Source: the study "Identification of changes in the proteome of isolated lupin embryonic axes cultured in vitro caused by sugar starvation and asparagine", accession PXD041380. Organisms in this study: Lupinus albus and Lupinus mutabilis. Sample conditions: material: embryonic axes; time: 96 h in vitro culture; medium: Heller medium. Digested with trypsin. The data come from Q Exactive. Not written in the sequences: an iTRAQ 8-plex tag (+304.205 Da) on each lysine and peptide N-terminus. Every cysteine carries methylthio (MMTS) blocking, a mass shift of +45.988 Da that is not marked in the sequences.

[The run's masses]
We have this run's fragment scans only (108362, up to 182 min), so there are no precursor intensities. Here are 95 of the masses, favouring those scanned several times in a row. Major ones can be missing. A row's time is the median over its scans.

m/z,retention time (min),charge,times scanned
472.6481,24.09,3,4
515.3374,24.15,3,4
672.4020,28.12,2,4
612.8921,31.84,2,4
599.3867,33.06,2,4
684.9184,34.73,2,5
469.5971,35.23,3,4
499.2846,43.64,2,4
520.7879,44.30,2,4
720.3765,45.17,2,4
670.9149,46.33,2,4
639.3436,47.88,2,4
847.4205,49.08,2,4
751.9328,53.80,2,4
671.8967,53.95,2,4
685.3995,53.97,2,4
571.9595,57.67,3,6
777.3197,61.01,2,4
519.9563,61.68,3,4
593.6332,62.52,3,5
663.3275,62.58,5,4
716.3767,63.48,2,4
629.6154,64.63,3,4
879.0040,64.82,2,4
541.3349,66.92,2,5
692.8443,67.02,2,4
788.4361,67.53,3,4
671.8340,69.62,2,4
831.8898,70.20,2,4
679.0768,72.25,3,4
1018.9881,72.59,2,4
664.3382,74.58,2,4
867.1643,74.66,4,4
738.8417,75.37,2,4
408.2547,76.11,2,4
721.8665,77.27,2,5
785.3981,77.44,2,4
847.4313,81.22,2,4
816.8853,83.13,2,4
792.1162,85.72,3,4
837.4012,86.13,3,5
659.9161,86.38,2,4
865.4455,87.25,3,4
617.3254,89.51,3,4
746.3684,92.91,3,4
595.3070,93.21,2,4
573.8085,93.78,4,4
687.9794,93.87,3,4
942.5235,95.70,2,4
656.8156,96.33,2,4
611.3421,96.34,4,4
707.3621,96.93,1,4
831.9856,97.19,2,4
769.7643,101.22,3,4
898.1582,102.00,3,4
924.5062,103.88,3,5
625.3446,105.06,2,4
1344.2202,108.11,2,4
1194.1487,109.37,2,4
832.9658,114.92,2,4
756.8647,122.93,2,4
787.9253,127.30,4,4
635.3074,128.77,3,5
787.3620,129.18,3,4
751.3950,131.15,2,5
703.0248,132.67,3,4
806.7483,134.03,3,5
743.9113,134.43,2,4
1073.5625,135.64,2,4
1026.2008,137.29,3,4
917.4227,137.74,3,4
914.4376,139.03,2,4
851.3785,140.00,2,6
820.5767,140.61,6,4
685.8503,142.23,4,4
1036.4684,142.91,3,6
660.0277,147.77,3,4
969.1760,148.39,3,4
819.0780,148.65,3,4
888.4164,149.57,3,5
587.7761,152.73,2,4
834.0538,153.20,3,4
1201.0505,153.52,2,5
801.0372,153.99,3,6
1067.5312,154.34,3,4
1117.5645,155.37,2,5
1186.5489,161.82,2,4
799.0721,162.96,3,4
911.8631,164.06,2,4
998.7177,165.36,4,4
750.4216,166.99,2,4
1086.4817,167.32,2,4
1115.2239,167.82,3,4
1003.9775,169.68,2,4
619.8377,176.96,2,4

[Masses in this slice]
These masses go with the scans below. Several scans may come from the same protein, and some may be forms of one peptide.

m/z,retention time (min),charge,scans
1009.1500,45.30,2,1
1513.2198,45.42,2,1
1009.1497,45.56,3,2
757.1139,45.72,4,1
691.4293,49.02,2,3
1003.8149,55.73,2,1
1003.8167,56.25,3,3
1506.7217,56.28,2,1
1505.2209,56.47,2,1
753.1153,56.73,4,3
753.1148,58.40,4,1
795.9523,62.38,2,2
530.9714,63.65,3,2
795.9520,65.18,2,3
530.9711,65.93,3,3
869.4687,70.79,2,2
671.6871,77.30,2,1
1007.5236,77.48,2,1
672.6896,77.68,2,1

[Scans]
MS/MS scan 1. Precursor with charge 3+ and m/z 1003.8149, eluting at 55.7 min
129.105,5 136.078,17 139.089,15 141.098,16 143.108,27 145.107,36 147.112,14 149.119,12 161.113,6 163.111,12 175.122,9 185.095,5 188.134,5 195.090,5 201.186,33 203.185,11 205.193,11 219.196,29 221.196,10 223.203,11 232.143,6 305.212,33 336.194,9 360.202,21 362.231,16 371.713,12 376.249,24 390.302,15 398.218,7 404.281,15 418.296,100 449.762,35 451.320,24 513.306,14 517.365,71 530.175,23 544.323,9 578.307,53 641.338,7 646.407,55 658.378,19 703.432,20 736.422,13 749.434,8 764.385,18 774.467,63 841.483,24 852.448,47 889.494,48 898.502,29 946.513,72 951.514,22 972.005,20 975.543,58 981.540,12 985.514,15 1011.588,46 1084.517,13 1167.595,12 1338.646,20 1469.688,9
Assigned peaks: 175.122 (y1), 232.143 (y2), 360.202 (y4), 544.323 (y6), 398.218 (y8++), 852.448 (y9), 951.514 (y10), 1167.595 (y12), 1338.646 (y14), 1469.688 (y15), 376.249 (b1), 513.306 (b2), 336.194 (b4++), 371.713 (b5++), 841.483 (b6), 898.502 (b7), 449.762 (b7++), 1011.588 (b8), 641.338 (y7-NH3), 530.175 (int PSDDD), 305.212 (intact tag)
Possible peptides: {"AHGTAVGLPSDDDMGNSEVGHNALGAGR": "99%"}

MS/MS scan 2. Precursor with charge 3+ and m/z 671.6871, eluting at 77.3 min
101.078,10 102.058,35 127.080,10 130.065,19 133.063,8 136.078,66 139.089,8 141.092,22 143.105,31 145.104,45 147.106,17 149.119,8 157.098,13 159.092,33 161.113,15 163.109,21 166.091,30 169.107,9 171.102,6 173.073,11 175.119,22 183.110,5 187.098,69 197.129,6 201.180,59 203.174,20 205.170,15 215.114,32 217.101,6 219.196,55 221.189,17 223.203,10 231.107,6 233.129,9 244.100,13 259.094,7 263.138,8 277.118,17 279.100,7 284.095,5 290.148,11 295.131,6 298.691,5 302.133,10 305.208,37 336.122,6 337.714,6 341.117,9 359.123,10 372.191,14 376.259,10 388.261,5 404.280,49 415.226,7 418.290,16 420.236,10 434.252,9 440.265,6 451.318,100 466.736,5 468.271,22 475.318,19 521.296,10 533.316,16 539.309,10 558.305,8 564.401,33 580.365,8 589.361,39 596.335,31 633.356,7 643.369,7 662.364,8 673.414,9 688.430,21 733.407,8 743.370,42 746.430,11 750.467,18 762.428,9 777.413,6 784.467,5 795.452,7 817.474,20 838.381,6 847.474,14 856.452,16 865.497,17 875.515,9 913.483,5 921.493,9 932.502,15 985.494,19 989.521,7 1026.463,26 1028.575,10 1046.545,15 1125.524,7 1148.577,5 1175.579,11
Assigned peaks: 451.318 (y1), 564.401 (y2), 750.467 (y4), 865.497 (y5), 1028.575 (y6), 468.271 (b1), 539.309 (b2), 596.335 (b3), 743.370 (b4), 856.452 (b5), 985.494 (b6), 1148.577 (b7), 847.474 (y5-H2O), 521.296 (b2-H2O), 921.493 (b6-CH4SO), 336.122 (int YDG), 136.078 (Imm-Y)
Possible peptides: {"YAGM(ox)LEYDGELK": "99%"}

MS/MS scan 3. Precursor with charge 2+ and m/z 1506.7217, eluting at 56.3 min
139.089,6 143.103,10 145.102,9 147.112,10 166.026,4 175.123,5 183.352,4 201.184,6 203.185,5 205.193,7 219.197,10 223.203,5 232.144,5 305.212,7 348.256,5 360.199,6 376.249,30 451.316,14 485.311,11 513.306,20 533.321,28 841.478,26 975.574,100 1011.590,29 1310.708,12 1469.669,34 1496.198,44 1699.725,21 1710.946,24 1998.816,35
Assigned peaks: 232.144 (y2), 360.199 (y4), 1469.669 (y15), 1699.725 (y17), 376.249 (b1), 513.306 (b2), 841.478 (b6), 1011.590 (b8), 1310.708 (b11), 348.256 (a1), 485.311 (a2), 1496.198 (precursor-H2O++), 305.212 (intact tag)
Possible peptides: {"AHGTAVGLPSDDDMGNSEVGHNALGAGR at M+3": "90%"}

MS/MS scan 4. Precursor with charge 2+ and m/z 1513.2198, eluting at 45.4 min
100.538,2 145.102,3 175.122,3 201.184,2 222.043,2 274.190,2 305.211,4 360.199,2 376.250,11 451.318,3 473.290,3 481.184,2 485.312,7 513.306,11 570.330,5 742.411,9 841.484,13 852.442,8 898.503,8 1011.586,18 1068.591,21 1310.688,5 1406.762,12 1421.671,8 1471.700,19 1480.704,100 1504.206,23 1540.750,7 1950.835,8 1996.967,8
Compared with scan 1, the neutral mass is about 16.00 Da heavier. Shared peaks include scan 1's b1, b2, b6, b7, b8, y1, y4 and y9.
Assigned peaks: 175.122 (y1), 360.199 (y4), 473.290 (y5), 852.442 (y9), 376.250 (b1), 513.306 (b2), 570.330 (b3), 742.411 (b5), 841.484 (b6), 898.503 (b7), 1011.586 (b8), 1310.688 (b11), 1540.750 (b13), 485.312 (a2), 1504.206 (precursor-H2O++), 305.211 (intact tag)
Possible peptides: {"AHGTAVGLPSDDDM(ox)GNSEVGHNALGAGR": "90%"}

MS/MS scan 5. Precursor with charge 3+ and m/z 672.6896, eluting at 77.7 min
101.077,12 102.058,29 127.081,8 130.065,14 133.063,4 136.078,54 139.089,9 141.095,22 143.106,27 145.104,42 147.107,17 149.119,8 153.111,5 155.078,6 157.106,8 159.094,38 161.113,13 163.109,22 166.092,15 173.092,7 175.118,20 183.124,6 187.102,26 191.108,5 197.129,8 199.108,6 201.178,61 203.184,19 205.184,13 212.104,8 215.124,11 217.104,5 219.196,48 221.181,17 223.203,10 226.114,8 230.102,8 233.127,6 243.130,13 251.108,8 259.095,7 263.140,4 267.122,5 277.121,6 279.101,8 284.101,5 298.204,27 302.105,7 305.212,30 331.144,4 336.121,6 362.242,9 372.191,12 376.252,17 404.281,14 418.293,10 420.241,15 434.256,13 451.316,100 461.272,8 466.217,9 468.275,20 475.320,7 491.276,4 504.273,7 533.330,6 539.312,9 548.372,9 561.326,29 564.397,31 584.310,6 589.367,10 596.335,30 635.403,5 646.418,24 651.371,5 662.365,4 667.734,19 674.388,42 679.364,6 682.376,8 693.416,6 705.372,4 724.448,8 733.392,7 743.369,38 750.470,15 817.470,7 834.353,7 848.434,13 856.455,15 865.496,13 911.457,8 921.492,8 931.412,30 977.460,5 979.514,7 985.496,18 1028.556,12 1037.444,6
Assigned peaks: 451.316 (y1), 564.397 (y2), 750.470 (y4), 865.496 (y5), 1028.556 (y6), 468.275 (b1), 539.312 (b2), 596.335 (b3), 743.369 (b4), 856.455 (b5), 985.496 (b6), 921.492 (b6-CH4SO), 336.121 (int YDG), 136.078 (Imm-Y), 305.212 (intact tag)
Possible peptides: {"YAGM(ox)LEYDGELK at M+3": "99%"}

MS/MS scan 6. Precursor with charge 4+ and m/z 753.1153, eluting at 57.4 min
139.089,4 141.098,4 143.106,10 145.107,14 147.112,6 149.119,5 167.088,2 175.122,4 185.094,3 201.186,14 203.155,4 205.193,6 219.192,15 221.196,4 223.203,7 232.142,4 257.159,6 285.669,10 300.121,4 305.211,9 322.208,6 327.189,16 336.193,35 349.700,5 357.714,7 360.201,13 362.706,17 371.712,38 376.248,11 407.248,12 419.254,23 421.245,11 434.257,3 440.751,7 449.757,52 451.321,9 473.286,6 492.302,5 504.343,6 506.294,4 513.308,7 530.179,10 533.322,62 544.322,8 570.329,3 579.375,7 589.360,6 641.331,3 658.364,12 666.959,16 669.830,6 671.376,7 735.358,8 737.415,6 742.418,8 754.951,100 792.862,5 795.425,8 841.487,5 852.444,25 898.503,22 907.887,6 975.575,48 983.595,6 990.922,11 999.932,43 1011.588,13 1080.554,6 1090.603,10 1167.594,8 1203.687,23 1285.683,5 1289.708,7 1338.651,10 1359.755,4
Same neutral mass as scan 1, at another charge, but 2 min later. Recurring here: scan 1's b8, y1, y2, y4, y6, y9, y12 and y14.
Assigned peaks: 175.122 (y1), 232.142 (y2), 360.201 (y4), 473.286 (y5), 544.322 (y6), 658.364 (y7), 795.425 (y8), 852.444 (y9), 1080.554 (y11), 1167.594 (y12), 641.331 (y13++), 1338.651 (y14), 669.830 (y14++), 735.358 (y15++), 792.862 (y16++), 907.887 (y18++), 999.932 (y20++), 666.959 (y20+++), 376.248 (b1), 513.308 (b2), 257.159 (b2++), 570.329 (b3), 285.669 (b3++), 671.376 (b4), 336.193 (b4++), 742.418 (b5), 371.712 (b5++), 841.487 (b6), 421.245 (b6++), 898.503 (b7), 449.757 (b7++), 1011.588 (b8), 506.294 (b8++), 990.922 (y20-H2O++), 327.189 (b4-H2O++), 362.706 (b5-H2O++), 440.751 (b7-H2O++), 983.595 (a8), 185.094 (int PS), 300.121 (int PSD), 305.211 (intact tag)
Possible peptides: {"AHGTAVGLPSDDDMGNSEVGHNALGAGR": "99%"}

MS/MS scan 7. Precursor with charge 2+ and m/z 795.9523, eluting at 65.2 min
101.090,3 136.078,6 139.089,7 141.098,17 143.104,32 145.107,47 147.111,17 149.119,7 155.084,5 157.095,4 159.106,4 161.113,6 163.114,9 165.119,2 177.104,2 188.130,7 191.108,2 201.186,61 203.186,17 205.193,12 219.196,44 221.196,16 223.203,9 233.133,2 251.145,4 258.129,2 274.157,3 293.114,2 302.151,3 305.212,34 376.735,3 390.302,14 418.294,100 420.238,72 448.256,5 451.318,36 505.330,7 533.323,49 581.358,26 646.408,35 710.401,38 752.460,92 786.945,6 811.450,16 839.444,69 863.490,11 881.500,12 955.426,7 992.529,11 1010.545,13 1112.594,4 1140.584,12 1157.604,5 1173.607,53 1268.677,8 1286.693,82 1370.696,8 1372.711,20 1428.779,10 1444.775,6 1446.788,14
Assigned peaks: 451.318 (y1), 752.460 (y4), 376.735 (y4++), 881.500 (y5), 1010.545 (y6), 1173.607 (y7), 418.294 (b1), 581.358 (b2), 710.401 (b3), 839.444 (b4), 1140.584 (b7), 863.490 (y5-H2O), 992.529 (y6-H2O), 390.302 (a1), 811.450 (a4), 1112.594 (a7), 786.945 (precursor-H2O++), 293.114 (int YE), 302.151 (int PGF), 305.212 (intact tag)
Possible peptides: {"IYEEPGFK": "99%"}

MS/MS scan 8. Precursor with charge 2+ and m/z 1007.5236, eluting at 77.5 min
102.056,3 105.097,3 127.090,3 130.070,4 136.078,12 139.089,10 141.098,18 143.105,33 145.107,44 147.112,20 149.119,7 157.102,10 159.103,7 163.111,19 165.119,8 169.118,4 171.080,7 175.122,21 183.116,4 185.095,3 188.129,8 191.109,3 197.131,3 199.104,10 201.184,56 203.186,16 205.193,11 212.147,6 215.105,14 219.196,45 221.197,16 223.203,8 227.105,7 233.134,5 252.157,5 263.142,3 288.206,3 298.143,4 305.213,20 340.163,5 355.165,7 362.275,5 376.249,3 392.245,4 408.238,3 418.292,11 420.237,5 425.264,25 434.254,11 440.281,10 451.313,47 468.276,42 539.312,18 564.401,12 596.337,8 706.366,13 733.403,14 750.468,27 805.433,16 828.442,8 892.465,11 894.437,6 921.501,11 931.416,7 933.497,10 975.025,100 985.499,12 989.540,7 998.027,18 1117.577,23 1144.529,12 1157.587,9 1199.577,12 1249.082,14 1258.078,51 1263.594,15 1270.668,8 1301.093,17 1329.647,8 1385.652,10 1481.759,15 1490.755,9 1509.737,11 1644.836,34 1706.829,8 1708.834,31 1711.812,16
Assigned peaks: 451.313 (y1), 564.401 (y2), 750.468 (y4), 1157.587 (y7), 1270.668 (y8), 468.276 (b1), 539.312 (b2), 596.337 (b3), 985.499 (b6), 1263.594 (b8), 921.501 (b6-CH4SO), 1385.652 (b10-CH4SO), 440.281 (a1), 975.025 (precursor-CH4SO++), 998.027 (precursor-H2O++), 102.056 (Imm-E), 136.078 (Imm-Y), 305.213 (intact tag)
Possible peptides: {"YAGM(ox)LEYDGELK at M+1": "99%"}

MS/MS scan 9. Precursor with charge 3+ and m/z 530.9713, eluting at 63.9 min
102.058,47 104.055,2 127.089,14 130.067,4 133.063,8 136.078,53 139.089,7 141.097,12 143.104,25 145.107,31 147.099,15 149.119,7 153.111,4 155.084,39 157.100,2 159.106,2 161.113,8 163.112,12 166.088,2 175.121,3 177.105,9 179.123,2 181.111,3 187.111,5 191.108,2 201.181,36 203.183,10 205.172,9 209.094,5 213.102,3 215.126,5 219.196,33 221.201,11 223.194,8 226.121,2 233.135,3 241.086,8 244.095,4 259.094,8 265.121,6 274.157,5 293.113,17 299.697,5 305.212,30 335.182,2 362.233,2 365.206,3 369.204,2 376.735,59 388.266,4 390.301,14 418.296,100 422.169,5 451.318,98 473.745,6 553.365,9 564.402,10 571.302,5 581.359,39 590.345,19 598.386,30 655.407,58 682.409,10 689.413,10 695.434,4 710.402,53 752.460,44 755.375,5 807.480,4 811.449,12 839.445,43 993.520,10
Same neutral mass as scan 7, in a different charge state. The peaks in common include scan 7's b1, b2, b3, b4, y1, y4 and y4++.
Assigned peaks: 451.318 (y1), 598.386 (y2), 299.697 (y2++), 655.407 (y3), 752.460 (y4), 376.735 (y4++), 418.296 (b1), 581.359 (b2), 710.402 (b3), 839.445 (b4), 993.520 (b6), 390.301 (a1), 553.365 (a2), 682.409 (a3), 811.449 (a4), 259.094 (int EE), 265.121 (int YE-CO), 293.113 (int YE), 305.212 (intact tag)
Possible peptides: {"IYEEPGFK": "99%"}

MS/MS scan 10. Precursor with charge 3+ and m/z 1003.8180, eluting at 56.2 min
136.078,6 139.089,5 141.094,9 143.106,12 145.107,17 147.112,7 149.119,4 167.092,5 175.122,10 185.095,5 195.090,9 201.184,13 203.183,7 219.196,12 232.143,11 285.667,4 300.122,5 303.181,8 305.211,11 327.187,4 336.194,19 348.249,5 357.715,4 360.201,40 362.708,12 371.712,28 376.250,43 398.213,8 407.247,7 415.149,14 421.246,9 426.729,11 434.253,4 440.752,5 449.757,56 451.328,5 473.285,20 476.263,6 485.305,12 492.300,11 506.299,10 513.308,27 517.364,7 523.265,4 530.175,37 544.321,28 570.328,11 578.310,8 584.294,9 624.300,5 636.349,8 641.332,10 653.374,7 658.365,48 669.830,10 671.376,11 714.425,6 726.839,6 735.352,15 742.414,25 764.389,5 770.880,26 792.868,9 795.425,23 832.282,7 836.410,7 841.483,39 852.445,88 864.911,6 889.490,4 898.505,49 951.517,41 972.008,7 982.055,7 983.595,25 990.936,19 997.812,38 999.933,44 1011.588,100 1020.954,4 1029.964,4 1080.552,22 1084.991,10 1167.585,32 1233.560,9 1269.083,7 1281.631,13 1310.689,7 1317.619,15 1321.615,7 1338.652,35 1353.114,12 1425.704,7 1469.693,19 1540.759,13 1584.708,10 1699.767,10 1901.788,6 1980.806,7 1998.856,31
The same neutral mass as scan 6, at another charge. Shared peaks include that scan's y9, y11, y12, y14, y14++, y15++, y16++ and y20++.
Assigned peaks: 175.122 (y1), 232.143 (y2), 303.181 (y3), 360.201 (y4), 473.285 (y5), 544.321 (y6), 658.365 (y7), 795.425 (y8), 398.213 (y8++), 852.445 (y9), 426.729 (y9++), 951.517 (y10), 476.263 (y10++), 1080.552 (y11), 1167.585 (y12), 584.294 (y12++), 1281.631 (y13), 1338.652 (y14), 669.830 (y14++), 1469.693 (y15), 735.352 (y15++), 1584.708 (y16), 792.868 (y16++), 1699.767 (y17), 1901.788 (y19), 1998.856 (y20), 999.933 (y20++), 1084.991 (y22++), 1317.619 (y27++), 376.250 (b1), 513.308 (b2), 570.328 (b3), 285.667 (b3++), 671.376 (b4), 336.194 (b4++), 742.414 (b5), 371.712 (b5++), 841.483 (b6), 421.246 (b6++), 898.505 (b7), 449.757 (b7++), 1011.588 (b8), 506.299 (b8++), 1310.689 (b11), 1425.704 (b12), 1540.759 (b13), 770.880 (b13++), 836.410 (b14++), 864.911 (b15++), 1029.964 (b18++), 1233.560 (b22++), 1269.083 (b23++), 641.332 (y7-NH3), 1321.615 (y14-NH3), 726.839 (y15-NH3++), 990.936 (y20-H2O++), 653.374 (b4-H2O), 327.187 (b4-H2O++), 362.708 (b5-H2O++), 440.752 (b7-H2O++), 1020.954 (b18-H2O++), 348.249 (a1), 485.305 (a2), 714.425 (a5), 983.595 (a8), 997.812 (precursor-H2O+++), 300.122 (int PSD), 415.149 (int PSDD), 530.175 (int PSDDD), 305.211 (intact tag)
Possible peptides: {"AHGTAVGLPSDDDMGNSEVGHNALGAGR": "99%"}

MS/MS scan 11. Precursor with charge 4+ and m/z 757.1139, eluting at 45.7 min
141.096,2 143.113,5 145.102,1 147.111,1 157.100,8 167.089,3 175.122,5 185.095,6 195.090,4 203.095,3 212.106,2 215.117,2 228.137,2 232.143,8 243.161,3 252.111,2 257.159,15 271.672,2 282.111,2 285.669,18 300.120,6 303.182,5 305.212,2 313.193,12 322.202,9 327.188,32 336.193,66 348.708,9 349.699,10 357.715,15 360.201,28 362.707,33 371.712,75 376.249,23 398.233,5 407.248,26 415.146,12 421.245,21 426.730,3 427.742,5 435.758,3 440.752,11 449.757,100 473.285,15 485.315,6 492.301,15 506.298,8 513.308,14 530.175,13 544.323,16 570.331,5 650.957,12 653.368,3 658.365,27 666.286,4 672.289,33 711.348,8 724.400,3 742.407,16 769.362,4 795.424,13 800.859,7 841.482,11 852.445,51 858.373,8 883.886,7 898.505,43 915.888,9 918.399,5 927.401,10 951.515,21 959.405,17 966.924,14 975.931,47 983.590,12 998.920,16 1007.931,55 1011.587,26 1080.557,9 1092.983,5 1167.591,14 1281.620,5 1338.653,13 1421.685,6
Same neutral mass as scan 4, in a different charge state and at about the same time. Recurring here: that scan's b5, b6, b7, b8, y1, y4, y5 and y9.
Assigned peaks: 175.122 (y1), 232.143 (y2), 303.182 (y3), 360.201 (y4), 473.285 (y5), 544.323 (y6), 658.365 (y7), 795.424 (y8), 852.445 (y9), 426.730 (y9++), 951.515 (y10), 1080.557 (y11), 1167.591 (y12), 1281.620 (y13), 1338.653 (y14), 800.859 (y16++), 858.373 (y17++), 915.888 (y18++), 959.405 (y19++), 1007.931 (y20++), 672.289 (y20+++), 1092.983 (y22++), 376.249 (b1), 513.308 (b2), 257.159 (b2++), 570.331 (b3), 285.669 (b3++), 336.193 (b4++), 742.407 (b5), 371.712 (b5++), 841.482 (b6), 421.245 (b6++), 898.505 (b7), 449.757 (b7++), 1011.587 (b8), 506.298 (b8++), 215.117 (y2-NH3), 1421.685 (y15-CH4SO), 883.886 (y18-CH4SO++), 927.401 (y19-CH4SO++), 975.931 (y20-CH4SO++), 998.920 (y20-H2O++), 653.368 (b4-H2O), 327.188 (b4-H2O++), 724.400 (b5-H2O), 362.707 (b5-H2O++), 440.752 (b7-H2O++), 485.315 (a2), 983.590 (a8), 228.137 (int AVG), 252.111 (int HN), 282.111 (int PSD-H2O), 300.120 (int PSD), 415.146 (int PSDD), 530.175 (int PSDDD), 305.212 (intact tag)
Possible peptides: {"AHGTAVGLPSDDDM(ox)GNSEVGHNALGAGR": "99%"}

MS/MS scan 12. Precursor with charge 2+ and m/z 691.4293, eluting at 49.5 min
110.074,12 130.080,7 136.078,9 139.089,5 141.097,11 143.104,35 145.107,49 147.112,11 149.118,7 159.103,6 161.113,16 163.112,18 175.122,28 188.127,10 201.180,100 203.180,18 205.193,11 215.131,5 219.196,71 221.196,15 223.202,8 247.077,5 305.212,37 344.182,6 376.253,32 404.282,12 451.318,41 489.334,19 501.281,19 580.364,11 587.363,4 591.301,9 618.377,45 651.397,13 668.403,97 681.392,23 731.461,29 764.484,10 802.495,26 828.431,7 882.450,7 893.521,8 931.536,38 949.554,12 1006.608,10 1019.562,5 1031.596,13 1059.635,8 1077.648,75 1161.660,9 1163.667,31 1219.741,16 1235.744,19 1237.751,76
Assigned peaks: 451.318 (y1), 580.364 (y2), 651.397 (y3), 764.484 (y4), 893.521 (y5), 1006.608 (y6), 376.253 (b1), 489.334 (b2), 618.377 (b3), 731.461 (b4), 802.495 (b5), 931.536 (b6), 305.212 (intact tag)
Possible peptides: {"ALEIAEK": "95%"}

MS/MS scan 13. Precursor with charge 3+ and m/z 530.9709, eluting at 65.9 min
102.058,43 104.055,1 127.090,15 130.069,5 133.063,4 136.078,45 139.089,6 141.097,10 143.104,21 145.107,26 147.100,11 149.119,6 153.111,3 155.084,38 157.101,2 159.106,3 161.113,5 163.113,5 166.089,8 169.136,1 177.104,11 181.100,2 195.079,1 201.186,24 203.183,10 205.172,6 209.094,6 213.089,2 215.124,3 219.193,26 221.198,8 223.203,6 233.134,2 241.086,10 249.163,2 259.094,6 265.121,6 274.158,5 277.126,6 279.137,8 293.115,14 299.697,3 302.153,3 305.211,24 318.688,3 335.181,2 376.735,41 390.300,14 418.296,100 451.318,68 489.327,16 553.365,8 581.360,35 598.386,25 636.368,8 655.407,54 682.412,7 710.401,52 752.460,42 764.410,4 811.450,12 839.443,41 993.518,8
Same neutral mass as scan 7, at another charge. The peaks in common include that scan's b1, b2, b3, b4, y1, y4 and y4++.
Assigned peaks: 451.318 (y1), 598.386 (y2), 299.697 (y2++), 655.407 (y3), 752.460 (y4), 376.735 (y4++), 418.296 (b1), 581.360 (b2), 710.401 (b3), 839.443 (b4), 993.518 (b6), 390.300 (a1), 553.365 (a2), 682.412 (a3), 811.450 (a4), 259.094 (int EE), 293.115 (int YE), 305.211 (intact tag)
Possible peptides: {"IYEEPGFK": "99%"}

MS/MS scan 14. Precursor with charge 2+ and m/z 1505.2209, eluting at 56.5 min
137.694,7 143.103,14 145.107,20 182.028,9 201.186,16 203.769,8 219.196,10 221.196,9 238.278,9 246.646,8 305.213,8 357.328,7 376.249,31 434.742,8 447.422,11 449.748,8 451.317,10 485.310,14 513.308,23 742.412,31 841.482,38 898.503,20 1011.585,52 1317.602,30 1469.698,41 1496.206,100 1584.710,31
Same neutral mass as scan 1, in a different charge state. The peaks in common include scan 1's b1, b2, b6, b7, b8 and y15.
Assigned peaks: 1469.698 (y15), 1584.710 (y16), 1317.602 (y27++), 376.249 (b1), 513.308 (b2), 742.412 (b5), 841.482 (b6), 898.503 (b7), 1011.585 (b8), 485.310 (a2), 1496.206 (precursor-H2O++), 305.213 (intact tag)
Possible peptides: {"AHGTAVGLPSDDDMGNSEVGHNALGAGR": "90%"}

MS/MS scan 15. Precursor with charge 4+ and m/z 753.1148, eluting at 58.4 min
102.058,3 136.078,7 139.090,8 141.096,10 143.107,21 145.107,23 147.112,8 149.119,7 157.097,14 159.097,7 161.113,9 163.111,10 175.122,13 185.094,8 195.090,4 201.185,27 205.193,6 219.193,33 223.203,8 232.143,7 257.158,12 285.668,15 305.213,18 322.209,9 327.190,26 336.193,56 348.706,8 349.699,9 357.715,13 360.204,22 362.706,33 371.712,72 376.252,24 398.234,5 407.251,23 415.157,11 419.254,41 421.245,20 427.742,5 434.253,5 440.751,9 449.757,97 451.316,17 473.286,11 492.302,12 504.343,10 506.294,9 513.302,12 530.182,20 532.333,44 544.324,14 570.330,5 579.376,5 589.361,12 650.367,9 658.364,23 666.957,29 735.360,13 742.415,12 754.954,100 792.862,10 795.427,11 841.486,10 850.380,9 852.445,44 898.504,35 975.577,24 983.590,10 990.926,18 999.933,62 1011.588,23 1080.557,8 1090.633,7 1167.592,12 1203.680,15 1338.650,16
Same precursor as scan 6. Shared peaks include that scan's y9, y11, y12, y14, y15++, y16++, y20++ and y20+++.
Assigned peaks: 175.122 (y1), 232.143 (y2), 360.204 (y4), 473.286 (y5), 544.324 (y6), 658.364 (y7), 795.427 (y8), 852.445 (y9), 1080.557 (y11), 1167.592 (y12), 1338.650 (y14), 735.360 (y15++), 792.862 (y16++), 850.380 (y17++), 999.933 (y20++), 666.957 (y20+++), 376.252 (b1), 513.302 (b2), 257.158 (b2++), 570.330 (b3), 285.668 (b3++), 336.193 (b4++), 742.415 (b5), 371.712 (b5++), 841.486 (b6), 421.245 (b6++), 898.504 (b7), 449.757 (b7++), 1011.588 (b8), 506.294 (b8++), 990.926 (y20-H2O++), 327.190 (b4-H2O++), 362.706 (b5-H2O++), 440.751 (b7-H2O++), 1090.633 (b9-H2O), 983.590 (a8), 157.097 (int VG), 185.094 (int PS), 305.213 (intact tag)
Possible peptides: {"AHGTAVGLPSDDDMGNSEVGHNALGAGR": "99%"}

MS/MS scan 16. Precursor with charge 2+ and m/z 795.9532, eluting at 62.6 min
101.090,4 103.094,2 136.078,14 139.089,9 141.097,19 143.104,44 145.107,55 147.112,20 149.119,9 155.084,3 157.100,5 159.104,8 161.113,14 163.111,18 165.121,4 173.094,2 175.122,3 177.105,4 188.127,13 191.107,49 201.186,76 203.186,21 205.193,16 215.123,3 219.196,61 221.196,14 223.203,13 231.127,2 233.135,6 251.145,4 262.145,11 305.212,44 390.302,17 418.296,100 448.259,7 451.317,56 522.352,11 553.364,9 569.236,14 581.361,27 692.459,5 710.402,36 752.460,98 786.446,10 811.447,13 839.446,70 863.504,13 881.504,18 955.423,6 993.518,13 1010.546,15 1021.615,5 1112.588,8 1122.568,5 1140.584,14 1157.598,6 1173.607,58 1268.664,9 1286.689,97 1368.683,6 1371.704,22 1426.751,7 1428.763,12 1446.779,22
The same neutral mass as scan 9, in a different charge state. The peaks in common include scan 9's b1, b2, b3, b4, b6, y1 and y4.
Assigned peaks: 451.317 (y1), 752.460 (y4), 881.504 (y5), 1010.546 (y6), 1173.607 (y7), 418.296 (b1), 581.361 (b2), 710.402 (b3), 839.446 (b4), 993.518 (b6), 1140.584 (b7), 1122.568 (b7-H2O), 390.302 (a1), 553.364 (a2), 811.447 (a4), 1112.588 (a7), 305.212 (intact tag)
Possible peptides: {"IYEEPGFK": "99%"}

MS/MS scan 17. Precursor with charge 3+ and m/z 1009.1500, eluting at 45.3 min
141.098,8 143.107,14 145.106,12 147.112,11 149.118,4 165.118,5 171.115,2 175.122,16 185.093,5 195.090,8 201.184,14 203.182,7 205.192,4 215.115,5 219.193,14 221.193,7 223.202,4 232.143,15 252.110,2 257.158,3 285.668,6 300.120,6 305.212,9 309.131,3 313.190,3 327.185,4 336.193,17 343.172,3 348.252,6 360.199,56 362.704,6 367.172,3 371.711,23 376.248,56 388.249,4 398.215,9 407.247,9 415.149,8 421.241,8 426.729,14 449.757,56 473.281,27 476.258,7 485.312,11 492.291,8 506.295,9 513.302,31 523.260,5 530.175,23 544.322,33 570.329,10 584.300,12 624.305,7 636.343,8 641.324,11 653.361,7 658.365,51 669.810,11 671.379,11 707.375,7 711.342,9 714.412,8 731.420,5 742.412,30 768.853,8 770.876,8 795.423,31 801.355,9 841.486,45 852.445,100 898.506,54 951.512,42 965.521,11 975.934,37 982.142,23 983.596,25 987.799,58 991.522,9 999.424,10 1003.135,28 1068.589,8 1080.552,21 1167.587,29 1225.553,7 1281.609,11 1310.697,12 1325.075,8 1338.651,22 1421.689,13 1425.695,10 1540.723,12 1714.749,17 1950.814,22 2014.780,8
The same neutral mass as scan 11, in a different charge state and at about the same time. The peaks in common include scan 11's y8, y9, y9++, y10, y11, y12, y13 and y14.
Assigned peaks: 175.122 (y1), 232.143 (y2), 360.199 (y4), 473.281 (y5), 544.322 (y6), 658.365 (y7), 795.423 (y8), 398.215 (y8++), 852.445 (y9), 426.729 (y9++), 951.512 (y10), 476.258 (y10++), 1080.552 (y11), 1167.587 (y12), 584.300 (y12++), 1281.609 (y13), 641.324 (y13++), 1338.651 (y14), 376.248 (b1), 513.302 (b2), 257.158 (b2++), 570.329 (b3), 285.668 (b3++), 671.379 (b4), 336.193 (b4++), 742.412 (b5), 371.711 (b5++), 841.486 (b6), 421.241 (b6++), 898.506 (b7), 449.757 (b7++), 506.295 (b8++), 1310.697 (b11), 770.876 (b13++), 215.115 (y2-NH3), 343.172 (y4-NH3), 1421.689 (y15-CH4SO), 999.424 (y20-NH3++), 653.361 (b4-H2O), 327.185 (b4-H2O++), 362.704 (b5-H2O++), 348.252 (a1), 485.312 (a2), 1003.135 (precursor-H2O+++), 171.115 (int AV), 185.093 (int PS), 252.110 (int HN), 300.120 (int PSD), 309.131 (int GHN), 313.190 (int ALGA), 367.172 (int HGTA), 415.149 (int PSDD), 530.175 (int PSDDD), 305.212 (intact tag)
Possible peptides: {"AHGTAVGLPSDDDM(ox)GNSEVGHNALGAGR": "99%"}

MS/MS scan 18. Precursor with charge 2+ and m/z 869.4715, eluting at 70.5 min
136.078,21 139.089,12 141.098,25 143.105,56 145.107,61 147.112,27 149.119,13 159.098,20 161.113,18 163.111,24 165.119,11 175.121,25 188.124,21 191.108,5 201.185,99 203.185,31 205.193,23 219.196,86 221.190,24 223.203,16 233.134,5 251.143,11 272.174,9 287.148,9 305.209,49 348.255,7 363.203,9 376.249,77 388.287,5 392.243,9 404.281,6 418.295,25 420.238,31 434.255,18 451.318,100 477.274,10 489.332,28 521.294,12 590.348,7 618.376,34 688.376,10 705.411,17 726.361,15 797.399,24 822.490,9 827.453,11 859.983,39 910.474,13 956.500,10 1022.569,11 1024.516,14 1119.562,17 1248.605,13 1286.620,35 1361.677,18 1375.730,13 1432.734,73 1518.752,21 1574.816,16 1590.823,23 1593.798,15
Assigned peaks: 451.318 (y1), 827.453 (y4), 956.500 (y5), 1119.562 (y6), 1248.605 (y7), 1361.677 (y8), 376.249 (b1), 489.332 (b2), 618.376 (b3), 910.474 (b5), 1024.516 (b6), 1286.620 (b8), 348.255 (a1), 136.078 (Imm-Y), 305.209 (intact tag)
Possible peptides: {"ALEYENFDK at M+1": "99%"}

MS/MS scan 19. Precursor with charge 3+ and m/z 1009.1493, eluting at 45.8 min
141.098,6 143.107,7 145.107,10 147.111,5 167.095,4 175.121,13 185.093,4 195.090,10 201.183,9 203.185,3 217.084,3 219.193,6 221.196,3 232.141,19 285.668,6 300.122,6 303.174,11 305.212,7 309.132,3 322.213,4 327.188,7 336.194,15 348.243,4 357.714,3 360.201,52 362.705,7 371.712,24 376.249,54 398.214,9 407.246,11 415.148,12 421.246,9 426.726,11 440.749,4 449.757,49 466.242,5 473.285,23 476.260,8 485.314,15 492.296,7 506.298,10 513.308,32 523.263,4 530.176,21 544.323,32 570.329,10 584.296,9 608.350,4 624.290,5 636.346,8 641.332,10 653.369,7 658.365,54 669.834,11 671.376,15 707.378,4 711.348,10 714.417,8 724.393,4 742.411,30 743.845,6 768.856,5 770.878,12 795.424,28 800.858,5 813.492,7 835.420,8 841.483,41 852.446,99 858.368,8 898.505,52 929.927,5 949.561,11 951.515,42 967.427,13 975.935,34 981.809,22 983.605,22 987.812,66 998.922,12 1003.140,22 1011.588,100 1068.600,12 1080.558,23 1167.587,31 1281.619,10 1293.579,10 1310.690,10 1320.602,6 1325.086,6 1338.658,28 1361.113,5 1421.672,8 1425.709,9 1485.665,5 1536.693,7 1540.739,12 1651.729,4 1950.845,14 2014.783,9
The same neutral mass as scan 11, at another charge and at about the same time. The peaks in common include that scan's y9++, y10, y11, y12, y13, y14, y16++ and y17++.
Assigned peaks: 175.121 (y1), 232.141 (y2), 303.174 (y3), 360.201 (y4), 473.285 (y5), 544.323 (y6), 658.365 (y7), 795.424 (y8), 398.214 (y8++), 852.446 (y9), 426.726 (y9++), 951.515 (y10), 476.260 (y10++), 1080.558 (y11), 1167.587 (y12), 584.296 (y12++), 1281.619 (y13), 1338.658 (y14), 669.834 (y14++), 1485.665 (y15), 800.858 (y16++), 858.368 (y17++), 376.249 (b1), 513.308 (b2), 570.329 (b3), 285.668 (b3++), 671.376 (b4), 336.194 (b4++), 742.411 (b5), 371.712 (b5++), 841.483 (b6), 421.246 (b6++), 898.505 (b7), 449.757 (b7++), 1011.588 (b8), 506.298 (b8++), 1310.690 (b11), 1425.709 (b12), 1540.739 (b13), 770.878 (b13++), 929.927 (b16++), 641.332 (y7-NH3), 835.420 (y9-NH3), 768.856 (y16-CH4SO++), 1950.845 (y20-CH4SO), 998.922 (y20-H2O++), 653.369 (b4-H2O), 327.188 (b4-H2O++), 724.393 (b5-H2O), 362.705 (b5-H2O++), 440.749 (b7-H2O++), 1325.086 (b24-NH3++), 485.314 (a2), 714.417 (a5), 813.492 (a6), 987.812 (precursor-CH4SO+++), 1003.140 (precursor-H2O+++), 185.093 (int PS), 217.084 (int SE), 300.122 (int PSD), 309.132 (int GHN), 415.148 (int PSDD), 530.176 (int PSDDD), 305.212 (intact tag)
Possible peptides: {"AHGTAVGLPSDDDM(ox)GNSEVGHNALGAGR": "99%"}

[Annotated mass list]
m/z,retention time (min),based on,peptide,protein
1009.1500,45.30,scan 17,AHGTAVGLPSDDDM(ox)GNSEVGHNALGAGR,"2,3-bisphosphoglycerate-independent phosphoglycerate mutase (A0A6A5NX11)"
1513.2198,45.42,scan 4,AHGTAVGLPSDDDM(ox)GNSEVGHNALGAGR,"2,3-bisphosphoglycerate-independent phosphoglycerate mutase (A0A6A5NX11)"
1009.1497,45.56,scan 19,AHGTAVGLPSDDDM(ox)GNSEVGHNALGAGR,"2,3-bisphosphoglycerate-independent phosphoglycerate mutase (A0A6A5NX11)"
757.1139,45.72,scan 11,AHGTAVGLPSDDDM(ox)GNSEVGHNALGAGR,"2,3-bisphosphoglycerate-independent phosphoglycerate mutase (A0A6A5NX11)"
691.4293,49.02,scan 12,ALEIAEK,"2,3-bisphosphoglycerate-independent phosphoglycerate mutase (A0A6A5NX11)"
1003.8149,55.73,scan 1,AHGTAVGLPSDDDMGNSEVGHNALGAGR,"2,3-bisphosphoglycerate-independent phosphoglycerate mutase (A0A6A5NX11)"
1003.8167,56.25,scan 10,AHGTAVGLPSDDDMGNSEVGHNALGAGR,"2,3-bisphosphoglycerate-independent phosphoglycerate mutase (A0A6A5NX11)"
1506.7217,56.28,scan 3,AHGTAVGLPSDDDMGNSEVGHNALGAGR at M+3,"2,3-bisphosphoglycerate-independent phosphoglycerate mutase (A0A6A5NX11)"
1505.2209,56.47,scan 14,AHGTAVGLPSDDDMGNSEVGHNALGAGR,"2,3-bisphosphoglycerate-independent phosphoglycerate mutase (A0A6A5NX11)"
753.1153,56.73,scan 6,AHGTAVGLPSDDDMGNSEVGHNALGAGR,"2,3-bisphosphoglycerate-independent phosphoglycerate mutase (A0A6A5NX11)"
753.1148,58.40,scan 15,AHGTAVGLPSDDDMGNSEVGHNALGAGR,"2,3-bisphosphoglycerate-independent phosphoglycerate mutase (A0A6A5NX11)"
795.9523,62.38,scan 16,IYEEPGFK,"a variant or close relative of 2,3-bisphosphoglycerate-independent phosphoglycerate mutase (A0A6A5NX11)"
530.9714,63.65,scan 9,IYEEPGFK,"a variant or close relative of 2,3-bisphosphoglycerate-independent phosphoglycerate mutase (A0A6A5NX11)"
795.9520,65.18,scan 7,IYEEPGFK,"a variant or close relative of 2,3-bisphosphoglycerate-independent phosphoglycerate mutase (A0A6A5NX11)"
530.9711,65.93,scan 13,IYEEPGFK,"a variant or close relative of 2,3-bisphosphoglycerate-independent phosphoglycerate mutase (A0A6A5NX11)"
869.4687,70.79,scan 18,ALEYENFDK at M+1,"2,3-bisphosphoglycerate-independent phosphoglycerate mutase (A0A6A5NX11)"
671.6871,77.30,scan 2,YAGM(ox)LEYDGELK,"2,3-bisphosphoglycerate-independent phosphoglycerate mutase (A0A6A5NX11)"
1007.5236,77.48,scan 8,YAGM(ox)LEYDGELK at M+1,"2,3-bisphosphoglycerate-independent phosphoglycerate mutase (A0A6A5NX11)"
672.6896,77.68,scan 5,YAGM(ox)LEYDGELK at M+3,"2,3-bisphosphoglycerate-independent phosphoglycerate mutase (A0A6A5NX11)"

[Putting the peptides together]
- Scans 1, 2, 3, 4, 5, 6, 7, 8, 9, 10, 11, 12, 13, 14, 15, 16, 17, 18 and 19: 5 peptides of 2,3-bisphosphoglycerate-independent phosphoglycerate mutase (Lalb_Chr13g0290291, A0A6A5NX11, Lupinus albus) or of its close relatives.